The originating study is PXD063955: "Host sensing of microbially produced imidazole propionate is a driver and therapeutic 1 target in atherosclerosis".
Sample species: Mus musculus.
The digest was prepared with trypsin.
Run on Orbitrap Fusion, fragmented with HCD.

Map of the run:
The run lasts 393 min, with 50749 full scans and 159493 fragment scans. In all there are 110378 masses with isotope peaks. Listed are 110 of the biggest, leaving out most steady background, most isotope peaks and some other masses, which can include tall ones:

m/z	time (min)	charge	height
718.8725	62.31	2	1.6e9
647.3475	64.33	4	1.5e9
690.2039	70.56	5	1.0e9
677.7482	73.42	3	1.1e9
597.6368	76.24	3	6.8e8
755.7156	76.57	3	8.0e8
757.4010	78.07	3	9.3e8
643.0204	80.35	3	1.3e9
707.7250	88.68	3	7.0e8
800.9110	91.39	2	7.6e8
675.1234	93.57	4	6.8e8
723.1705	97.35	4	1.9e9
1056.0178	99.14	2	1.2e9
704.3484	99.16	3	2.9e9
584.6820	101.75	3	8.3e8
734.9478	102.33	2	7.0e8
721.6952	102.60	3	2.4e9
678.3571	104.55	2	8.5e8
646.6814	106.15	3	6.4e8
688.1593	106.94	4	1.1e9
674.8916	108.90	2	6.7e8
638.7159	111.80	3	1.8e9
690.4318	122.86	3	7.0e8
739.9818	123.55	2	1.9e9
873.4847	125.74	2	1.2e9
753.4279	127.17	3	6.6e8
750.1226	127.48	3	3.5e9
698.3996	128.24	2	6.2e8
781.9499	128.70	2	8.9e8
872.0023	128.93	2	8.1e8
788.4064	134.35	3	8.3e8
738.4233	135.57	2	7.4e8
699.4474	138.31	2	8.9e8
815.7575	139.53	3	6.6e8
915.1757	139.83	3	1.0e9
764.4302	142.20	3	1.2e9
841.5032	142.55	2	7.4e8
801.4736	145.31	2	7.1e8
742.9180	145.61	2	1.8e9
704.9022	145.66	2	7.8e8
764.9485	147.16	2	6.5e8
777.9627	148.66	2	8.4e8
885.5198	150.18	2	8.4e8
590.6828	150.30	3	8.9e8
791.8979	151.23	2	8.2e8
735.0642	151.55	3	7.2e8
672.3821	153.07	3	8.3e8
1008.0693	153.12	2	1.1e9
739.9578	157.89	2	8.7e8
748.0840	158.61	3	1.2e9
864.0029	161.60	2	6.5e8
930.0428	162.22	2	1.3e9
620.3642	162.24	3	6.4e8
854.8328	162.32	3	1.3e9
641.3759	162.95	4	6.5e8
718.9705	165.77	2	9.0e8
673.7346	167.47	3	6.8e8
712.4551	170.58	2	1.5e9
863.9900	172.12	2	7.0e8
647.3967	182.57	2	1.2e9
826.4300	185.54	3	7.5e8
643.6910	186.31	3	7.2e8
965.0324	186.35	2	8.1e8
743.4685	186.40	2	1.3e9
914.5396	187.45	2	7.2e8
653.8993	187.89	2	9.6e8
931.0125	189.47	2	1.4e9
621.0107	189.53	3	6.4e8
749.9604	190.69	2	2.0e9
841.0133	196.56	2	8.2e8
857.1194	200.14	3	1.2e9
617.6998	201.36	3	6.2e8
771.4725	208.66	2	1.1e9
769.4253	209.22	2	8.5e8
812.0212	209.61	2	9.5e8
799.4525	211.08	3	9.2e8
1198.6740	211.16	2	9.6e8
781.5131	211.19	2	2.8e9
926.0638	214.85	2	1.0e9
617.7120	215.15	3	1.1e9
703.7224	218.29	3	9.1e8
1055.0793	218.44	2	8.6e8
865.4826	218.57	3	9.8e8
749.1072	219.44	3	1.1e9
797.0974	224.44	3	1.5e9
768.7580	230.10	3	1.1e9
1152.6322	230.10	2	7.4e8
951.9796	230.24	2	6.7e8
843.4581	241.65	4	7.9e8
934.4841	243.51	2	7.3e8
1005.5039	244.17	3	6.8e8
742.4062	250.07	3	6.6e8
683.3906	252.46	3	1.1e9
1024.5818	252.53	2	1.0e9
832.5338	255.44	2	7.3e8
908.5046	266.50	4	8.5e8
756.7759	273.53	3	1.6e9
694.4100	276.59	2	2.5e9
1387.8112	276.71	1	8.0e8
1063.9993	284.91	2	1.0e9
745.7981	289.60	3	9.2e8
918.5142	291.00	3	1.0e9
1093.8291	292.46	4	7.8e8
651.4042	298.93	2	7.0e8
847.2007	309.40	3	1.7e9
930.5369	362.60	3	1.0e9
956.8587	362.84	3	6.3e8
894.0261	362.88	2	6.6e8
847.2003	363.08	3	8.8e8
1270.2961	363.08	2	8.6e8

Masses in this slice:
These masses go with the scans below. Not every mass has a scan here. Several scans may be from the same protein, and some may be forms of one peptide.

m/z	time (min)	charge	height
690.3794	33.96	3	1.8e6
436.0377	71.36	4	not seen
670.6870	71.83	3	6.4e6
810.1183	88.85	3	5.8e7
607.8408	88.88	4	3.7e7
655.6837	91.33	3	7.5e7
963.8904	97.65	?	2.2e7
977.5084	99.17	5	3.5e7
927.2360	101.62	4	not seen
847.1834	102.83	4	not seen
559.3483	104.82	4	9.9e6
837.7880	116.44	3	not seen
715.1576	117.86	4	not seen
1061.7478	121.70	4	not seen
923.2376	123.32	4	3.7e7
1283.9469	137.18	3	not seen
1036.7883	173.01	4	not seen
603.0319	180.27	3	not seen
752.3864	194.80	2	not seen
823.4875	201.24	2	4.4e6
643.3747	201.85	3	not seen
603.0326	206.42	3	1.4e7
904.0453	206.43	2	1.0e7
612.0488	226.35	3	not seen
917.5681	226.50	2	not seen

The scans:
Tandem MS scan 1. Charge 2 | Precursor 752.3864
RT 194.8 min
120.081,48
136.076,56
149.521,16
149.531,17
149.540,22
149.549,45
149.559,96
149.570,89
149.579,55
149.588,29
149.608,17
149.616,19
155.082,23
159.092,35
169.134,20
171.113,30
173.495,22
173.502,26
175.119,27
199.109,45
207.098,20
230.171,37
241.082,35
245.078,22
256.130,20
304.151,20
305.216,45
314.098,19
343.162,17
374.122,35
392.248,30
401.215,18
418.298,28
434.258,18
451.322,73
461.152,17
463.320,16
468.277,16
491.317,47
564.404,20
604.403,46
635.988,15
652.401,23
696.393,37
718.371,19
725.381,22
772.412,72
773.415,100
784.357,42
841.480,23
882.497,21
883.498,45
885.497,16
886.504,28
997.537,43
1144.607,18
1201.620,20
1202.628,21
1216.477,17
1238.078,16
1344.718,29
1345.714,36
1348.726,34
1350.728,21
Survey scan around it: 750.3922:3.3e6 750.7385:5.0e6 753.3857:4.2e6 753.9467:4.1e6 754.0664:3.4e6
What each peak is: y2 +TS at 207.10; y3 +P at 304.15; b1 +[+304.2071]-S at 392.25; b2 +V at 491.32; b3 +L at 604.40; b5 +YD at 882.50; y4-H2O at 343.16; a2 at 463.32; immonium F at 120.08; immonium Y at 136.08; whole tag at 305.22
Best candidate: [+304.2071]-SVLYDNFGPTS - 99%
From: tRNA pseudouridine synthase-like 1 (Pusl1, A2ADA5)

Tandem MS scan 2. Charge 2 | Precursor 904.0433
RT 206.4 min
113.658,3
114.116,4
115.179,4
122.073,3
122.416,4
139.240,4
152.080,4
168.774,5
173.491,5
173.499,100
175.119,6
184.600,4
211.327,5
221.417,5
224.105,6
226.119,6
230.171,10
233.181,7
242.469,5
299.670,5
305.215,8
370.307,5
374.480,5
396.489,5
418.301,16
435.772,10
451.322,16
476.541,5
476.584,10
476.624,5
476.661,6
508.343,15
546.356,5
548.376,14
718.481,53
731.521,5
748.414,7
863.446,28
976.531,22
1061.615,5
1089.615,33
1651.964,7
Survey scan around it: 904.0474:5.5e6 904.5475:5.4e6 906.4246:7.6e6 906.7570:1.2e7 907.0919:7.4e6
What each peak is: y1 +K[+304.2071] at 451.32; y2 +G at 508.34; y4 +PL at 718.48; b1 +[+304.2071]-L at 418.30; b2 +Q at 546.36; b4 +SD at 748.41; b5 +D at 863.45; b6 +I at 976.53; b7 +L at 1089.62; a7 at 1061.62; whole tag at 305.22
Best candidate: [+304.2071]-LQSDDILPLGK[+304.2071] - 99%
From: ATP-dependent RNA helicase DHX30 (Dhx30, Q99PU8)

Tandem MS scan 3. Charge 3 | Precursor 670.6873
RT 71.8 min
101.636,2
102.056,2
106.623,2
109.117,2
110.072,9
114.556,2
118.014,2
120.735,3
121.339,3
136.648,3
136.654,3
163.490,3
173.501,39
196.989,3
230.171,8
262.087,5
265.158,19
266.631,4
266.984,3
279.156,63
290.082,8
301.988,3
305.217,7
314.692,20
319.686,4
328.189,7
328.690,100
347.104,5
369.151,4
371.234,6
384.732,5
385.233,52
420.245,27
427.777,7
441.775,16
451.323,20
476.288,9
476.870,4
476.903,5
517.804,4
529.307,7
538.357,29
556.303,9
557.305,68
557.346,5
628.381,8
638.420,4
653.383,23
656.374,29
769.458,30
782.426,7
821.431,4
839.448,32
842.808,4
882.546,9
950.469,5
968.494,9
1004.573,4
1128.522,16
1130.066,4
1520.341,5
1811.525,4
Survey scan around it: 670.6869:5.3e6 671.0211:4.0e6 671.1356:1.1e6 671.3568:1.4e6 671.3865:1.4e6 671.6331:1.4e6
What each peak is: y1 +K[+304.2071] at 451.32; y2 +S at 538.36; y3 +D at 653.38; y4 +E at 782.43; y5 +G at 839.45; y6 +E at 968.49; y7 +C[+57.0215] at 1128.52; b1 +[+304.2071]-D at 420.25; b2 +H at 557.31; b2^2 at 279.16; b3 +V at 656.37; b3^2 at 328.69; b4 +L at 769.46; b4^2 at 385.23; b5 +L at 882.55; b5^2 at 441.78; y5-H2O at 821.43; b3-H2O^2 at 319.69; a2 at 529.31; a3 at 628.38; internal-C[+57.0215]E-CO at 262.09; internal-C[+57.0215]E at 290.08; internal-C[+57.0215]EG at 347.10; immonium E at 102.06; immonium H at 110.07; whole tag at 305.22
Best candidate: [+304.2071]-DHVLLC[+57.0215]EGEDSK[+304.2071] - 99%
From: Jupiter microtubule associated homolog 2 (Jpt2, Q6PGH2)

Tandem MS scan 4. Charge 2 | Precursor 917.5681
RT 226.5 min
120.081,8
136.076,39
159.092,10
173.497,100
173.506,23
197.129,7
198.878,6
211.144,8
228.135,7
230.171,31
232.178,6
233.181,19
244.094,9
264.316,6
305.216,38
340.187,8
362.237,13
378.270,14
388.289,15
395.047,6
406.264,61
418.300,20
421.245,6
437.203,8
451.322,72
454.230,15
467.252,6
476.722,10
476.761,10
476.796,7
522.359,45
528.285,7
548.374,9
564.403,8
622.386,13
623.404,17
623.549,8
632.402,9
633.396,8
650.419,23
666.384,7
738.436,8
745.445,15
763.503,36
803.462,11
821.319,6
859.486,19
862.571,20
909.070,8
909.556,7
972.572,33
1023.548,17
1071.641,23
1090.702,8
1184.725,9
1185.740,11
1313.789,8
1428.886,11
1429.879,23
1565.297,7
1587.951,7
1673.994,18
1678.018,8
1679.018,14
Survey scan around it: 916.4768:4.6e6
What each peak is: y1 +K[+304.2071] at 451.32; y2 +A at 522.36; y3 +Q at 650.42; y4 +L at 763.50; y5 +V at 862.57; y10 at 1428.89; b1 +[+304.2071]-T at 406.26; b4 +PLE at 745.45; b5 +N at 859.49; b6 +L at 972.57; b7 +V at 1071.64; b8 +L at 1184.73; y3-NH3 at 633.40; a1 at 378.27; internal-PLE at 340.19; internal-PLEN at 454.23; internal-PLENLV at 666.38; whole tag at 305.22
Best candidate: [+304.2071]-TPLENLVLQAK[+304.2071] - 99%
From: ATP-dependent RNA helicase DHX30 (Dhx30, Q99PU8)

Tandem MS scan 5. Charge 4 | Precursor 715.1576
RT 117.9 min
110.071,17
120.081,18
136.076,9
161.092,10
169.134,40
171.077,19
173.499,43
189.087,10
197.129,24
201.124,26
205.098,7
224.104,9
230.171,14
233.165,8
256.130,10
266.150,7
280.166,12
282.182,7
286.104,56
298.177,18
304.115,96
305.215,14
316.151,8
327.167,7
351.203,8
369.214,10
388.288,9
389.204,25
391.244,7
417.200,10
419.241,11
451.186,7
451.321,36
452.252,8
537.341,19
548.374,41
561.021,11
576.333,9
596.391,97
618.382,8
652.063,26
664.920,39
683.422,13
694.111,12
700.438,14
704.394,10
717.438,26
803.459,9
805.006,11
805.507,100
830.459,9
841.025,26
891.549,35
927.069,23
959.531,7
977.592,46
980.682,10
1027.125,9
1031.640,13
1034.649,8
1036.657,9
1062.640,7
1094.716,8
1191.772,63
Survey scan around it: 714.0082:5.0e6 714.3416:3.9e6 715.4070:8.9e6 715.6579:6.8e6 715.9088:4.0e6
What each peak is: y1 +K[+304.2071] at 451.32; y2 +P at 548.37; y3 +K[+304.2071] at 980.68; y4 +N at 1094.72; y5 +P at 1191.77; y5^2 at 596.39; y6^2 +H at 664.92; y7^2 +A at 700.44; y9^2 +PL at 805.51; y9^3 at 537.34; y10^2 +A at 841.03; y10^3 at 561.02; y11^2 +T at 891.55; y12^2 +A at 927.07; y12^3 at 618.38; y13^2 +T at 977.59; y13^3 at 652.06; y14^2 +V at 1027.13; y15^3 +P at 717.44; b2 +TS at 189.09; b3 +D at 304.12; b4 +I at 417.20; b2-H2O at 171.08; b3-H2O at 286.10; a2 at 161.09; a4 at 389.20; internal-PV-CO at 169.13; internal-PV at 197.13; internal-VT at 201.12; internal-FG at 205.10; internal-PVT-H2O at 280.17; internal-APL at 282.18; internal-PVT at 298.18; internal-SDI at 316.15; internal-PVTA at 369.21; internal-PLAH at 419.24; immonium H at 110.07; immonium F at 120.08; whole tag at 305.22
Best candidate: TSDIFGSPVTATAPLAHPNK[+304.2071]PK[+304.2071] - 99%
From: Jupiter microtubule associated homolog 2 (Jpt2, Q6PGH2)

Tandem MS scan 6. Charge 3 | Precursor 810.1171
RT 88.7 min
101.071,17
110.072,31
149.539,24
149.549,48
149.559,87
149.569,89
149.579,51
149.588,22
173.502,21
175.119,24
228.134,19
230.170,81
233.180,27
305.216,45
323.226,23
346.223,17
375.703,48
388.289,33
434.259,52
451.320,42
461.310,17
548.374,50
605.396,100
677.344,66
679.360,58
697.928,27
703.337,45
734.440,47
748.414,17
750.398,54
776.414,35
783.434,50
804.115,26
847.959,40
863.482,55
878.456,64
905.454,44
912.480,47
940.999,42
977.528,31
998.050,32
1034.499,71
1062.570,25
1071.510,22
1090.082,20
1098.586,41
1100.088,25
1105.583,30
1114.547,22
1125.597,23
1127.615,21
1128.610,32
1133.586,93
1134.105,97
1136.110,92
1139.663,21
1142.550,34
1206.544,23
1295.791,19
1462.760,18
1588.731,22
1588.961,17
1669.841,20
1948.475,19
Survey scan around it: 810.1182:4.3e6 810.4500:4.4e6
What each peak is: y1 +K[+304.2071] at 451.32; y2 +P at 548.37; y3 +G at 605.40; y4 +E at 734.44; y5 +E at 863.48; y6 +K[+304.2071] at 1295.79; y7^2 +V at 697.93; y12^2 at 998.05; b1 +[+304.2071]-E at 434.26; b3 +NE at 677.34; b4 +V at 776.41; b5 +E at 905.45; b6 +E at 1034.50; b8^2 +VK[+304.2071] at 783.43; b9^2 +E at 847.96; b10^2 +E at 912.48; b11^2 +G at 941.00; a4 at 748.41; parent-H2O^3 at 804.12; whole tag at 305.22
Best candidate: [+304.2071]-ENEVEEVK[+304.2071]EEGPK[+304.2071] - 99%
From: SERPINE1 mRNA-binding protein 1 (Serbp1, Q9CY58)

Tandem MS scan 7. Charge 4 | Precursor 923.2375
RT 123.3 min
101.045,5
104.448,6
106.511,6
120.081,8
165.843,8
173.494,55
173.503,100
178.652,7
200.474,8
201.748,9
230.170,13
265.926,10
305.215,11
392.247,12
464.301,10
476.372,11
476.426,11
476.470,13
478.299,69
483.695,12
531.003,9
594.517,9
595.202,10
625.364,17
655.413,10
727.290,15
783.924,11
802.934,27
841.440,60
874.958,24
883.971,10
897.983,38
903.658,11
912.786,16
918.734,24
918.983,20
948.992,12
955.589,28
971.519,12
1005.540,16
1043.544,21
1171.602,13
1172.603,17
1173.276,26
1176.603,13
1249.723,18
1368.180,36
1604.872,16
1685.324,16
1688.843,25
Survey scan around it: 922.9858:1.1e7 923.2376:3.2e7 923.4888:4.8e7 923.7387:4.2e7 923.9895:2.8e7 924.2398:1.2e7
What each peak is: y9 at 1249.72; y9^2 at 625.36; y12 +PEE at 1604.87; y12^2 at 802.93; y14^2 +GS at 874.96; y24^2 at 1368.18; b1 +[+304.2071]-S at 392.25; b3 +MK[+304.2071] at 955.59; b3^2 at 478.30; b10^2 at 783.92; b11^2 +D at 841.44; b12^2 +L at 897.98; b13^2 +F at 971.52; b15^2 +GS at 1043.54; b26^3 at 1172.60; parent-H2O^4 at 918.73; parent-NH3^4 at 918.98; immonium F at 120.08; whole tag at 305.22
Best candidate: [+304.2071]-SMK[+304.2071]PPGGESSDLFGSPEEGISSSK[+304.2071]PNR - 90%
From: Jupiter microtubule associated homolog 2 (Jpt2, Q6PGH2)

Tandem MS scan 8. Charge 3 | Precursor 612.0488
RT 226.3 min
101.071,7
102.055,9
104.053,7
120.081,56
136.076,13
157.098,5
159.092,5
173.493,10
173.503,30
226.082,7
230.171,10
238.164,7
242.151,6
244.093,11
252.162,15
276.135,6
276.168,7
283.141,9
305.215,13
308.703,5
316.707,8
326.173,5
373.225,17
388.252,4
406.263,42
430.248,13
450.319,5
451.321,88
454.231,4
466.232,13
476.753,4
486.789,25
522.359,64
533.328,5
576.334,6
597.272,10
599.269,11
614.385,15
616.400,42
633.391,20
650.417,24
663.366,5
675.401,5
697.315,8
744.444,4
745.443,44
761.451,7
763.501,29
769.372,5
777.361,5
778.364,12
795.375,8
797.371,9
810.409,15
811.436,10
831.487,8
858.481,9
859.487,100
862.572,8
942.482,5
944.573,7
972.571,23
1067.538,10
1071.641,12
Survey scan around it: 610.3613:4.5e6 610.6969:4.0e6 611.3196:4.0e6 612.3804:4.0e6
Same neutral mass as scan 4, in a different charge state and at about the same time. Shared peaks include that scan's b5, b6, b7, y1, y2, y3, y4 and y5.
What each peak is: y1 +K[+304.2071] at 451.32; y2 +A at 522.36; y3 +Q at 650.42; y4 +L at 763.50; y5 +V at 862.57; b1 +[+304.2071]-T at 406.26; b3 +PL at 616.40; b4 +E at 745.44; b5 +N at 859.49; b6 +L at 972.57; b7 +V at 1071.64; y3-NH3 at 633.39; a5 at 831.49; a6 at 944.57; internal-EN-H2O at 226.08; internal-LQ at 242.15; internal-EN at 244.09; internal-PLEN at 454.23; immonium Q at 101.07; immonium E at 102.06; whole tag at 305.22
Best candidate: [+304.2071]-TPLENLVLQAK[+304.2071] - 99%
From: ATP-dependent RNA helicase DHX30 (Dhx30, Q99PU8)

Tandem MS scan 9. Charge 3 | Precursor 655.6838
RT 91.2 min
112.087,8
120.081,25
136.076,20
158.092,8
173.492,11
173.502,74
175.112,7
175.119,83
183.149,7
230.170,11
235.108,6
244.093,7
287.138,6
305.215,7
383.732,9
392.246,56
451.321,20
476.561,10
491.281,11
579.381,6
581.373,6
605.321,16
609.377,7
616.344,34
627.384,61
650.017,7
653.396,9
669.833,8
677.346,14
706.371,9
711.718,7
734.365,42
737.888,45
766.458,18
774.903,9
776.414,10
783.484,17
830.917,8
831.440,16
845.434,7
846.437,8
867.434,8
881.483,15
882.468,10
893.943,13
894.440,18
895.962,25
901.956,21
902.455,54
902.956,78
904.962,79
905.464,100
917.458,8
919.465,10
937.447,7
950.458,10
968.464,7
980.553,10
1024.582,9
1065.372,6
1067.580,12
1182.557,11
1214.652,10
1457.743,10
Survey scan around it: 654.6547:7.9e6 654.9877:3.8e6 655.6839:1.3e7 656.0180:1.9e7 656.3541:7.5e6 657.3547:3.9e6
What each peak is: y1 +R at 175.12; y5 at 627.38; y6 +R at 783.48; y6^2 at 392.25; y10^2 at 616.34; y13^2 +GGE at 737.89; b2 +[+304.2071]-GE at 491.28; b4 +GG at 605.32; b5 +E at 734.37; b7 +FS at 968.46; b9 +VD at 1182.56; b10^2 +R at 669.83; b12^2 +PI at 774.90; b13^2 +I at 831.44; b14^2 +E at 895.96; y1-NH3 at 158.09; y2-NH3 at 287.14; y5-H2O at 609.38; y6-NH3 at 766.46; y6-NH3^2 at 383.73; y7-NH3 at 881.48; y8-NH3 at 980.55; y9-NH3 at 1067.58; y10-NH3 at 1214.65; y13-NH3 at 1457.74; b7-H2O at 950.46; a5 at 706.37; internal-FS at 235.11; internal-EGG at 244.09; immonium R-NH3 at 112.09; immonium F at 120.08; whole tag at 305.22
Best candidate: [+304.2071]-GEGGEFSVDRPIIER - 99%
From: SERPINE1 mRNA-binding protein 1 (Serbp1, Q9CY58)

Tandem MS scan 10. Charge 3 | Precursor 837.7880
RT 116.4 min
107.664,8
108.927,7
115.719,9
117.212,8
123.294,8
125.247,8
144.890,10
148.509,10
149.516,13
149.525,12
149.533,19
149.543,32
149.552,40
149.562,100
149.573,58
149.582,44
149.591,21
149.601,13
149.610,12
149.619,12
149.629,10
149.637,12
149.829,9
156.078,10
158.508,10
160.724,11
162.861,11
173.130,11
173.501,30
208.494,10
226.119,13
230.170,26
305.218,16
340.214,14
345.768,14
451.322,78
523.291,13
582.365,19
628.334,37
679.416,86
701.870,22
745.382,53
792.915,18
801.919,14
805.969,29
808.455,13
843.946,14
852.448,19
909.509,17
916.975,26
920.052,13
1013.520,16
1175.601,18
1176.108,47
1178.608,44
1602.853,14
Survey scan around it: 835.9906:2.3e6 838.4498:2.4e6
What each peak is: y1 +K[+304.2071] at 451.32; y2 +M at 582.37; y3 +P at 679.42; y3^2 at 340.21; y4 +E at 808.46; y5 +T at 909.51; b8^2 at 628.33; b9^2 +F at 701.87; b10^2 +S at 745.38; b11 +L at 1602.85; b11^2 at 801.92; b12^2 +T at 852.45; b13^2 +E at 916.98; b6-NH3 at 1013.52; b11-H2O^2 at 792.92; b12-NH3^2 at 843.95; whole tag at 305.22
Best candidate: [+304.2071]-SRPPC[+57.0215]QPQFSLTEPMK[+304.2071] - 90%
From: BRISC and BRCA1-A complex member 1 (Babam1, Q3UI43)

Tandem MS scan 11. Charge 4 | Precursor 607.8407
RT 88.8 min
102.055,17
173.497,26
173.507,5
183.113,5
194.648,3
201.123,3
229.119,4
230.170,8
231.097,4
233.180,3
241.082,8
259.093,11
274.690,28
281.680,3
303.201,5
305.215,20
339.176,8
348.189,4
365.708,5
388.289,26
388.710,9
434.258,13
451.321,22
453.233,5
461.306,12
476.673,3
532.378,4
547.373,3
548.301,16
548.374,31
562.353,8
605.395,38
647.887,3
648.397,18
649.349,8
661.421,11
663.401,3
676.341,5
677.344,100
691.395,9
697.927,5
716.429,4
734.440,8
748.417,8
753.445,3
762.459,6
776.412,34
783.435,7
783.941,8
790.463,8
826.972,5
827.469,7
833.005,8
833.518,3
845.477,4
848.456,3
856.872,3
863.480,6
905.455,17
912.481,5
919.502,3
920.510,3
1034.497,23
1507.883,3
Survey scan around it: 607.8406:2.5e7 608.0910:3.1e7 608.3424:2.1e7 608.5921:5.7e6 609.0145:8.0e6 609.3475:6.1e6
Same neutral mass as scan 6, at another charge and at about the same time. The peaks in common include scan 6's b8^2, b10^2, y1, y2, y3, y4, y5 and y7^2.
What each peak is: y1 +K[+304.2071] at 451.32; y2 +P at 548.37; y2^2 at 274.69; y3 +G at 605.40; y3^2 at 303.20; y4 +E at 734.44; y5 +E at 863.48; y6^2 +K[+304.2071] at 648.40; y7^2 +V at 697.93; y9^2 +EE at 826.97; b1 +[+304.2071]-E at 434.26; b2 +N at 548.30; b3 +E at 677.34; b4 +V at 776.41; b5 +E at 905.46; b6 +E at 1034.50; b8^2 +VK[+304.2071] at 783.44; b10^2 +EE at 912.48; y4-H2O at 716.43; y5-H2O at 845.48; y8-H2O^2 at 753.45; a3 at 649.35; a4 at 748.42; internal-EV-CO at 201.12; internal-EV at 229.12; internal-EE-CO at 231.10; internal-EE-H2O at 241.08; internal-EE at 259.09; internal-VK[+304.2071] at 532.38; internal-K[+304.2071]E at 562.35; internal-EVK[+304.2071] at 661.42; internal-K[+304.2071]EE at 691.40; internal-EEVK[+304.2071] at 790.46; immonium E at 102.06; whole tag at 305.22; b8^2 isotope at 783.94; y9^2 isotope at 827.47
Best candidate: [+304.2071]-ENEVEEVK[+304.2071]EEGPK[+304.2071] - 99%
From: SERPINE1 mRNA-binding protein 1 (Serbp1, Q9CY58)

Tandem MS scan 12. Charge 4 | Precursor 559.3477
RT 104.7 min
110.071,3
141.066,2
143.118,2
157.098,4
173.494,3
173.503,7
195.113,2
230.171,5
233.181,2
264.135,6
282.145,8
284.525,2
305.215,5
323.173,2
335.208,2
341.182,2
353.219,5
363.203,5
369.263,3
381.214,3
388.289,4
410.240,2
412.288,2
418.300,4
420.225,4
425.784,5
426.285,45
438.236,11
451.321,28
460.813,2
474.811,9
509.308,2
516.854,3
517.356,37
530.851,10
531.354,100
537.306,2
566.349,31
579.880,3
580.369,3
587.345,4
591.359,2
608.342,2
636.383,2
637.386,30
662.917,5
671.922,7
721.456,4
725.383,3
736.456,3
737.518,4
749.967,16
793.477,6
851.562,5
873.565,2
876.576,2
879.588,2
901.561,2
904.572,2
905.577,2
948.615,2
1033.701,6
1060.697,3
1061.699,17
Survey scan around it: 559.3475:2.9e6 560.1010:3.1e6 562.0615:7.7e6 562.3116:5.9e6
What each peak is: y1 +K[+304.2071] at 451.32; y2 +D at 566.35; y3 +A at 637.39; y4 +V at 736.46; y5 +G at 793.48; y9^2 at 587.35; b1 +[+304.2071]-K[+304.2071] at 737.52; b1^2 at 369.26; b2 +N at 851.56; b2^2 at 426.29; b3 +P at 948.62; b3^2 at 474.81; b4 +L at 1061.70; b4^2 at 531.35; b5^2 +P at 579.88; b7^2 +PS at 671.92; b8^2 +V at 721.46; b9^2 +G at 749.97; b7-H2O^2 at 662.92; a4 at 1033.70; internal-VG at 157.10; internal-PP at 195.11; internal-PPS-H2O at 264.14; internal-PPS at 282.15; internal-PSVG at 341.18; internal-PPSV at 381.21; internal-PPSVG at 438.24; internal-PPSVGV at 537.31; whole tag at 305.22
Best candidate: [+304.2071]-K[+304.2071]NPLPPSVGVADK[+304.2071] - 99%
From: SERPINE1 mRNA-binding protein 1 (Serbp1, Q9CY58)

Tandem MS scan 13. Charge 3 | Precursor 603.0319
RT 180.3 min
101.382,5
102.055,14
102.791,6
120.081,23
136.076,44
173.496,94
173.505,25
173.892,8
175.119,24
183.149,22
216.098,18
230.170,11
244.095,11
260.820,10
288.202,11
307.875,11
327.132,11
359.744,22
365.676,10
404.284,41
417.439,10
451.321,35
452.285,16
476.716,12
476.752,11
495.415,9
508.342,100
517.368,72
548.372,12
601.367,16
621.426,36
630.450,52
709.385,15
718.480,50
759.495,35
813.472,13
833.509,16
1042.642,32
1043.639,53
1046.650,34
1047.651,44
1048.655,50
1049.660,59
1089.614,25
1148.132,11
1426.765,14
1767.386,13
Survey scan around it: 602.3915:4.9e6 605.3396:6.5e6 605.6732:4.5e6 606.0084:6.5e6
What each peak is: y1 +K[+304.2071] at 451.32; y2 +G at 508.34; y3 +L at 621.43; y4 +P at 718.48; y4^2 at 359.74; y5 +D at 833.51; b1 +[+304.2071]-V at 404.28; b2 +I at 517.37; b3 +L at 630.45; b4 +E at 759.50; b7 +SQD at 1089.61; immonium E at 102.06
Best candidate: [+304.2071]-VILESQDPLGK[+304.2071] - 99%
From: tRNA pseudouridine synthase-like 1 (Pusl1, A2ADA5)

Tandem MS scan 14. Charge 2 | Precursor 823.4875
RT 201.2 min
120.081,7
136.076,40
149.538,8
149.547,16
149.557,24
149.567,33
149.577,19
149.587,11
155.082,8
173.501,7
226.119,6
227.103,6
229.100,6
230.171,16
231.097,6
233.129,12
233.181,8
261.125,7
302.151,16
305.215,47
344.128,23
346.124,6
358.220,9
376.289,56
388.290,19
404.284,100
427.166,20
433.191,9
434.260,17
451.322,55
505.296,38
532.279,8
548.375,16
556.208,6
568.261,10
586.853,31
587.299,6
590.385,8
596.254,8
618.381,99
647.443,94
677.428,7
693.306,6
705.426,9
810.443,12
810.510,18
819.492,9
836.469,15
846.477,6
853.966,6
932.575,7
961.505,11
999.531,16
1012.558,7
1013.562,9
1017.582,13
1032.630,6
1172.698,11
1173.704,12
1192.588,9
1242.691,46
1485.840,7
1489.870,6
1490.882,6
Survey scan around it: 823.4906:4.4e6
What each peak is: y1 +K[+304.2071] at 451.32; y3 +PV at 647.44; y4 +Y at 810.51; y8 at 1242.69; b1 +[+304.2071]-V at 404.28; b4 +PGF at 705.43; b5 +M at 836.47; b6 +Y at 999.53; a1 at 376.29; a4 at 677.43; internal-PGF at 302.15; internal-PGFM at 433.19; internal-PGFMY at 596.25; internal-PGFMYP at 693.31; immonium F at 120.08; immonium Y at 136.08; whole tag at 305.22
Best candidate: [+304.2071]-VPGFMYPVK[+304.2071] - 98%
From: ATP-dependent RNA helicase DHX30 (Dhx30, Q99PU8)

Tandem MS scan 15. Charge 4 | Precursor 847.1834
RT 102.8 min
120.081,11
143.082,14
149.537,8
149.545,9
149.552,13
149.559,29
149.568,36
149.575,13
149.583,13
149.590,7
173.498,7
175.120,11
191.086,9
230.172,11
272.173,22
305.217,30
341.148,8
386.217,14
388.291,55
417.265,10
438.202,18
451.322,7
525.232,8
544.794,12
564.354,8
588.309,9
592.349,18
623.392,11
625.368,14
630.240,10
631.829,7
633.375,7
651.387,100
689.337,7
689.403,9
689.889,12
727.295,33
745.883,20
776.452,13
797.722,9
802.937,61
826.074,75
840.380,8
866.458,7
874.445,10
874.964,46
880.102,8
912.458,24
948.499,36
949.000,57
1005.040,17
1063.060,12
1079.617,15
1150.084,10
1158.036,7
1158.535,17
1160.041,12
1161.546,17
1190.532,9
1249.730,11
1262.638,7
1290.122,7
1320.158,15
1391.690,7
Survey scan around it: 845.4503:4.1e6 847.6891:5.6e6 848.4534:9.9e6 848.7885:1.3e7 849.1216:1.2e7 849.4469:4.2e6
Against scan 7, the neutral mass is about 304.22 Da lighter. Shared peaks include scan 7's y9, y9^2, y12^2 and y14^2. Moved by the same mass, divided by the ion's charge: that scan's b3 to 651.39, b10^2 to 631.83, b11^2 to 689.34, b12^2 to 745.88.
What each peak is: y1 +R at 175.12; y3 +PN at 386.22; y7 at 1079.62; y9 +GI at 1249.73; y9^2 at 625.37; y10^2 +E at 689.89; y12^2 +PE at 802.94; y14^2 +GS at 874.96; y15^2 +F at 948.50; y16^2 +L at 1005.04; y23^3 at 880.10; y24^3 +P at 912.46; b3 +SMK[+304.2071] at 651.39; b8^2 at 544.79; b9^2 +S at 588.31; b10 +S at 1262.64; b10^2 at 631.83; b11^2 +D at 689.34; b12^2 +L at 745.88; y14-NH3^2 at 866.46; b3-H2O at 633.38; a2 at 191.09; a3 at 623.39; internal-PGGE at 341.15; internal-PPGGE at 438.20; internal-PPGGES at 525.23; internal-MK[+304.2071] at 564.35; immonium F at 120.08; whole tag at 305.22; y15^2 isotope at 949.00
Best candidate: SMK[+304.2071]PPGGESSDLFGSPEEGISSSK[+304.2071]PNR - 99%
From: Jupiter microtubule associated homolog 2 (Jpt2, Q6PGH2)

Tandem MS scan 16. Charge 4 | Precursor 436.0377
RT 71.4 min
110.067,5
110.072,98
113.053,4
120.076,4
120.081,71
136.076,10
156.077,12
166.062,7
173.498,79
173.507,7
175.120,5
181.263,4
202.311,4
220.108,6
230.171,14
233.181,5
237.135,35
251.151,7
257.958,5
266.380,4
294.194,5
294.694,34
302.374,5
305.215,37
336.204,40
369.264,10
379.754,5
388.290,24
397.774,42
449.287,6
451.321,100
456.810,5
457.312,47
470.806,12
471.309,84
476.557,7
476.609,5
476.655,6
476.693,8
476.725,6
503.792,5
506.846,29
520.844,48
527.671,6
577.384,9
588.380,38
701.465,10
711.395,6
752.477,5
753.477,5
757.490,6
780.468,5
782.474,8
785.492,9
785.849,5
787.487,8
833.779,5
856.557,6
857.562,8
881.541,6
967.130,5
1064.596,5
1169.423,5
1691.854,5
What each peak is: y1 +K[+304.2071] at 451.32; y2 +H at 588.38; y2^2 at 294.69; y3 +L at 701.47; b1^2 +[+304.2071]-K[+304.2071] at 369.26; b2^2 +G at 397.77; b3^2 +F at 471.31; b4^2 +V at 520.84; b5^2 +L at 577.38; internal-LH at 251.15; immonium H at 110.07; immonium F at 120.08; whole tag at 305.22
Best candidate: [+304.2071]-K[+304.2071]GFVLHK[+304.2071] - 99%
From: SERPINE1 mRNA-binding protein 1 (Serbp1, Q9CY58)

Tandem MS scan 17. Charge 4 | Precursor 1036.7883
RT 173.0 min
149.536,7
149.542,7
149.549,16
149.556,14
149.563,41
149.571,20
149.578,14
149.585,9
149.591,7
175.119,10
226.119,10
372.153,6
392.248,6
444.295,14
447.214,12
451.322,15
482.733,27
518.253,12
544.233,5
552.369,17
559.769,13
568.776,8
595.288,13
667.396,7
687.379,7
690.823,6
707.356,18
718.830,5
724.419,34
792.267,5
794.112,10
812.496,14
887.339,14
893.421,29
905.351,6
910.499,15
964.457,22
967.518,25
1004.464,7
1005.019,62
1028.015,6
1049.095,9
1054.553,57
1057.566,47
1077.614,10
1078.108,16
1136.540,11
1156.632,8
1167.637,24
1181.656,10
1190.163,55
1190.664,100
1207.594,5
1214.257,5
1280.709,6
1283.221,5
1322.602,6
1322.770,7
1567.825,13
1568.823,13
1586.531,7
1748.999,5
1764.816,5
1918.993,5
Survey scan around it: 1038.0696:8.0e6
What each peak is: y1 +R at 175.12; y10 at 1057.57; y11 +V at 1156.63; y14 +PWQ at 1567.83; y16^2 +PK[+304.2071] at 1049.10; y17^2 +G at 1077.61; y20^2 +PGA at 1190.16; y22^2 +SV at 1283.22; b1 +[+304.2071]-S at 392.25; b4 +EGE at 707.36; b6 +GE at 893.42; b7 +A at 964.46; b9 +AT at 1136.54; b11 +AD at 1322.60; b17 at 1764.82; y20-NH3^2 at 1181.66; internal-PGA at 226.12; internal-PGAGPK[+304.2071] at 812.50; y17^2 isotope at 1078.11; y20^2 isotope at 1190.66; y14 isotope at 1568.82
Best candidate: [+304.2071]-SEGEGEAATADGGAASVPGAGPK[+304.2071]PWQVPASASEVQIR picked at isotope +1 - 90%
From: BRISC and BRCA1-A complex member 1 (Babam1, Q3UI43)

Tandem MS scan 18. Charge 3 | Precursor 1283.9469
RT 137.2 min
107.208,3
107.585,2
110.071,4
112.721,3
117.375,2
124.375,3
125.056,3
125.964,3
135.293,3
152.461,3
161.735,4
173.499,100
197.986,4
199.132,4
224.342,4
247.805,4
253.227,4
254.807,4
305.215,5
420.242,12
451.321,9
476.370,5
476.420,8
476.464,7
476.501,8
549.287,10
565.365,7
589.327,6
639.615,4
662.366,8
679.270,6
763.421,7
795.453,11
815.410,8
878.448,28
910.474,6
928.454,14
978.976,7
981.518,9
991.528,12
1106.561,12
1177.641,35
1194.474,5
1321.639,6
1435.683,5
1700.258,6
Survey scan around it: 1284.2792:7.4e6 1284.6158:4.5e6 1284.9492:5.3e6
What each peak is: y1 +K[+304.2071] at 451.32; y2 +N at 565.37; y4 +TE at 795.45; y5 +D at 910.47; y6 +A at 981.52; y8 +PV at 1177.64; y8^2 at 589.33; y12^2 at 815.41; y14^2 +PE at 928.45; y15^2 +T at 978.98; b1 +[+304.2071]-D at 420.24; b2 +E at 549.29; b3 +L at 662.37; b4 +T at 763.42; b5 +D at 878.45; b6 +L at 991.53; b7 +D at 1106.56; b9 +QS at 1321.64; b10 +N at 1435.68; b28^2 at 1700.26; internal-PEGEEH at 679.27; immonium H at 110.07; whole tag at 305.22
Best candidate: [+304.2071]-DELTDLDQSNVTEETPEGEEHPVADTENK[+304.2071] - 99%
From: a variant or close relative of SERPINE1 mRNA-binding protein 1 (Serbp1, Q9CY58)

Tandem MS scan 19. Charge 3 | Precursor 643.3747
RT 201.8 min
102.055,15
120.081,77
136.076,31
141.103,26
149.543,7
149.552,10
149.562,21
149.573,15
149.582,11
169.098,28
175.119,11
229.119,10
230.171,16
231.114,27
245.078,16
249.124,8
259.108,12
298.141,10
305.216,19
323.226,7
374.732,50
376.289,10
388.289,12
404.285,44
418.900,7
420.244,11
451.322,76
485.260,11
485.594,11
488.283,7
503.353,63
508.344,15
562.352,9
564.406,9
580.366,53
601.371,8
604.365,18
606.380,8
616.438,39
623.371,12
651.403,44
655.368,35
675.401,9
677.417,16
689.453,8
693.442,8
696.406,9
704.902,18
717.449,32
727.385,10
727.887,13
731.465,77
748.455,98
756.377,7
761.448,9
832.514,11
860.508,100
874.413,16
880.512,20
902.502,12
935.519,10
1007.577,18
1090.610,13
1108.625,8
What each peak is: y1 +K[+304.2071] at 451.32; y2 +G at 508.34; y3 +D at 623.37; y6 +PSQ at 935.52; b1 +[+304.2071]-D at 420.24; b3 +LA at 604.37; b4 +L at 717.45; b5 +Y at 880.51; a4 at 689.45; immonium Y at 136.08; whole tag at 305.22
Best candidate: [+304.2071]-DLALYLPSQDGK[+304.2071] - 90%
From: Sacsin (Sacs, Q9JLC8)
Looks chimeric with: [+304.2071]-VVLDEFTAPAEK[+304.2071] [z=3] - b2 at 503.35; y2 at 580.37; b3 at 616.44; y3 at 651.40; b4 at 731.47; y4 at 748.46; b5 at 860.51; b6 at 1007.58; b7 at 1108.63

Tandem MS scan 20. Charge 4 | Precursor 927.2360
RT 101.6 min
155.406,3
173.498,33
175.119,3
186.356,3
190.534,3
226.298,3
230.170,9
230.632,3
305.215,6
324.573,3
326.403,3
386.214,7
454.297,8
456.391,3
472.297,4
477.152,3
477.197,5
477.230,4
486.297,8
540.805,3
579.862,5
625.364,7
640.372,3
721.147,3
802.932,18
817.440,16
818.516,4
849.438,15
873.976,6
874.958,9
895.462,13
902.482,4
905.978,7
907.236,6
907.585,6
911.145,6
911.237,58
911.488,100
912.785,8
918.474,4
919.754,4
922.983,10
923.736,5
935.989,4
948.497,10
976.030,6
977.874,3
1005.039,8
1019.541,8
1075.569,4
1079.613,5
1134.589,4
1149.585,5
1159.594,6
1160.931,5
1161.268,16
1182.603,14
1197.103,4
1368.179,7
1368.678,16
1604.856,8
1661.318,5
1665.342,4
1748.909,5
Relative to scan 7, the neutral mass is about 15.99 Da heavier. The peaks in common include scan 7's y9^2, y12, y12^2, y14^2 and y24^2. Moved by the same mass, divided by the ion's charge: scan 7's b3^2 to 486.30, b11^2 to 849.44, b12^2 to 905.98.
What each peak is: y1 +R at 175.12; y3 +PN at 386.21; y4 +K[+304.2071] at 818.52; y7 +SSS at 1079.61; y9^2 +GI at 625.36; y12 +PEE at 1604.86; y12^2 at 802.93; y14 +GS at 1748.91; y14^2 at 874.96; y15^2 +F at 948.50; y16^2 +L at 1005.04; y19^2 +SSD at 1149.59; y24^2 at 1368.18; b3^2 +[+304.2071]-SM[+15.9949]K[+304.2071] at 486.30; b7^2 at 640.37; b11^2 at 849.44; b12^2 +L at 905.98; b3-CH4SO at 907.59; parent-CH4SO^4 at 911.24; parent-NH3^4 at 922.98; whole tag at 305.22; parent-CH4SO^4 isotope at 911.49; y24^2 isotope at 1368.68
Best candidate: [+304.2071]-SM[+15.9949]K[+304.2071]PPGGESSDLFGSPEEGISSSK[+304.2071]PNR - 90%
From: Jupiter microtubule associated homolog 2 (Jpt2, Q6PGH2)

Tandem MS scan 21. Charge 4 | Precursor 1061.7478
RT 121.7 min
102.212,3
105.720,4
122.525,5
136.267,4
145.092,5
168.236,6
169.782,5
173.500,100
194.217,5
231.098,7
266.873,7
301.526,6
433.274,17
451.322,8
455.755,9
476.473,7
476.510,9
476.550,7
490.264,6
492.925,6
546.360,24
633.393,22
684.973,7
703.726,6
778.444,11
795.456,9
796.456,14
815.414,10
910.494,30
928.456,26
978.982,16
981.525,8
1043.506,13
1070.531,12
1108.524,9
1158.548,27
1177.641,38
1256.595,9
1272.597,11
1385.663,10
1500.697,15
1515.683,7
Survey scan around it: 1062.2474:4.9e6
What each peak is: y1 +K[+304.2071] at 451.32; y4 +TEN at 795.46; y6 +AD at 981.53; y8 +PV at 1177.64; y12^2 at 815.41; y14^2 +PE at 928.46; y15^2 +T at 978.98; y16^2 +E at 1043.51; y18^2 +TE at 1158.55; b1 +[+304.2071]-Q at 433.27; b2 +I at 546.36; b3 +S at 633.39; b4 +Y at 796.46; b5 +N at 910.49; b6 +C[+57.0215] at 1070.53; b8 +SD at 1272.60; b9 +L at 1385.66; b10 +D at 1500.70; y20-NH3^2 at 1256.60; b4-H2O at 778.44; internal-TE at 231.10
Best candidate: [+304.2071]-QISYNC[+57.0215]SDLDQSNVTEETPEGEEHPVADTENK[+304.2071] - 99%
From: SERPINE1 mRNA-binding protein 1 (Serbp1, Q9CY58)

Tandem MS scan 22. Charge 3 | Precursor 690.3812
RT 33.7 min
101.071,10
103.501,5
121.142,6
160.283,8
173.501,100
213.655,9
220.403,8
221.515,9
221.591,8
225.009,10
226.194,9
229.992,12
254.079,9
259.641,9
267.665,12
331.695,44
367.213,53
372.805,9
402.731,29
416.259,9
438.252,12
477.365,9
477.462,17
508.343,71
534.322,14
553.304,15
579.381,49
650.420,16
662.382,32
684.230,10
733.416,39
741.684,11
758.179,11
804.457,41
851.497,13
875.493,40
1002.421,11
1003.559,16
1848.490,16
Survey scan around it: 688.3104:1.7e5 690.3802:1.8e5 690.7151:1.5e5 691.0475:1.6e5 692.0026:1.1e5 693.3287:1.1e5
What each peak is: y2 +GK[+304.2071] at 508.34; y3 +A at 579.38; y4 +A at 650.42; y6 +SN at 851.50; b3 +[+304.2071]-SAA at 534.32; b4 +Q at 662.38; b5 +A at 733.42; b6 +A at 804.46; b7 +A at 875.49; b8 +Q at 1003.56; immonium Q at 101.07
Best candidate: [+304.2071]-SAAQAAAQTNSNAAGK[+304.2071] - 99%
From: SERPINE1 mRNA-binding protein 1 (Serbp1, Q9CY58)

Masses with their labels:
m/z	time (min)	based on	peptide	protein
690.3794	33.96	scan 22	[+304.2071]-SAAQAAAQTNSNAAGK[+304.2071]	Serbp1
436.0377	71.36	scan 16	[+304.2071]-K[+304.2071]GFVLHK[+304.2071]	Serbp1
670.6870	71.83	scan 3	[+304.2071]-DHVLLC[+57.0215]EGEDSK[+304.2071]	Jpt2
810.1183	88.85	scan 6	[+304.2071]-ENEVEEVK[+304.2071]EEGPK[+304.2071]	Serbp1
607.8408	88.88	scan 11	[+304.2071]-ENEVEEVK[+304.2071]EEGPK[+304.2071]	Serbp1
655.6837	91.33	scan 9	[+304.2071]-GEGGEFSVDRPIIER	Serbp1
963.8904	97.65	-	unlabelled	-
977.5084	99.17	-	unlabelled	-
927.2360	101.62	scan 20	[+304.2071]-SM[+15.9949]K[+304.2071]PPGGESSDLFGSPEEGISSSK[+304.2071]PNR	Jpt2
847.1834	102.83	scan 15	SMK[+304.2071]PPGGESSDLFGSPEEGISSSK[+304.2071]PNR	Jpt2
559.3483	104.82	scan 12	[+304.2071]-K[+304.2071]NPLPPSVGVADK[+304.2071]	Serbp1
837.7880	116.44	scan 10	[+304.2071]-SRPPC[+57.0215]QPQFSLTEPMK[+304.2071]	Babam1
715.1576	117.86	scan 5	TSDIFGSPVTATAPLAHPNK[+304.2071]PK[+304.2071]	Jpt2
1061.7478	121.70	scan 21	[+304.2071]-QISYNC[+57.0215]SDLDQSNVTEETPEGEEHPVADTENK[+304.2071]	Serbp1
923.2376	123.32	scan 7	[+304.2071]-SMK[+304.2071]PPGGESSDLFGSPEEGISSSK[+304.2071]PNR	Jpt2
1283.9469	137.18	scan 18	[+304.2071]-DELTDLDQSNVTEETPEGEEHPVADTENK[+304.2071]	a variant or close relative of Serbp1
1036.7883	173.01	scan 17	[+304.2071]-SEGEGEAATADGGAASVPGAGPK[+304.2071]PWQVPASASEVQIR picked at isotope +1	Babam1
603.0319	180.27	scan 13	[+304.2071]-VILESQDPLGK[+304.2071]	Pusl1
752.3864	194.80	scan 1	[+304.2071]-SVLYDNFGPTS	Pusl1
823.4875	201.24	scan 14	[+304.2071]-VPGFMYPVK[+304.2071]	Dhx30
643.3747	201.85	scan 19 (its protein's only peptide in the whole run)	[+304.2071]-DLALYLPSQDGK[+304.2071]	Sacs (rests on one peptide)
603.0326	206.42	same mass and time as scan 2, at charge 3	[+304.2071]-LQSDDILPLGK[+304.2071]	Dhx30
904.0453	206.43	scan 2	[+304.2071]-LQSDDILPLGK[+304.2071]	Dhx30
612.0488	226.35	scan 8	[+304.2071]-TPLENLVLQAK[+304.2071]	Dhx30
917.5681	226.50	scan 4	[+304.2071]-TPLENLVLQAK[+304.2071]	Dhx30

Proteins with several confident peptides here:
- Scans 1 and 13: 2 peptides of tRNA pseudouridine synthase-like 1 (Pusl1, A2ADA5). These scans cover residues 256-266 and 281-291 of its 291 residues.
- Scans 2, 4, 8 and 14: 3 peptides of ATP-dependent RNA helicase DHX30 (Dhx30, Q99PU8). These scans cover residues 401-411, 634-642 and 837-847 of its 1217 residues.
- Scans 3, 5, 7, 15 and 20: 3 peptides of Jupiter microtubule associated homolog 2 (Jpt2, Q6PGH2). These scans cover residues 16-42 and 91-124 of its 190 residues.
- Scans 6, 9, 11, 12, 16, 18, 21 and 22: 7 peptides of SERPINE1 mRNA-binding protein 1 (Serbp1, Q9CY58) or of its close relatives.
- Scans 10 and 17: 2 peptides of BRISC and BRCA1-A complex member 1 (Babam1, Q3UI43). These scans cover residues 53-89 and 222-237 of its 333 residues.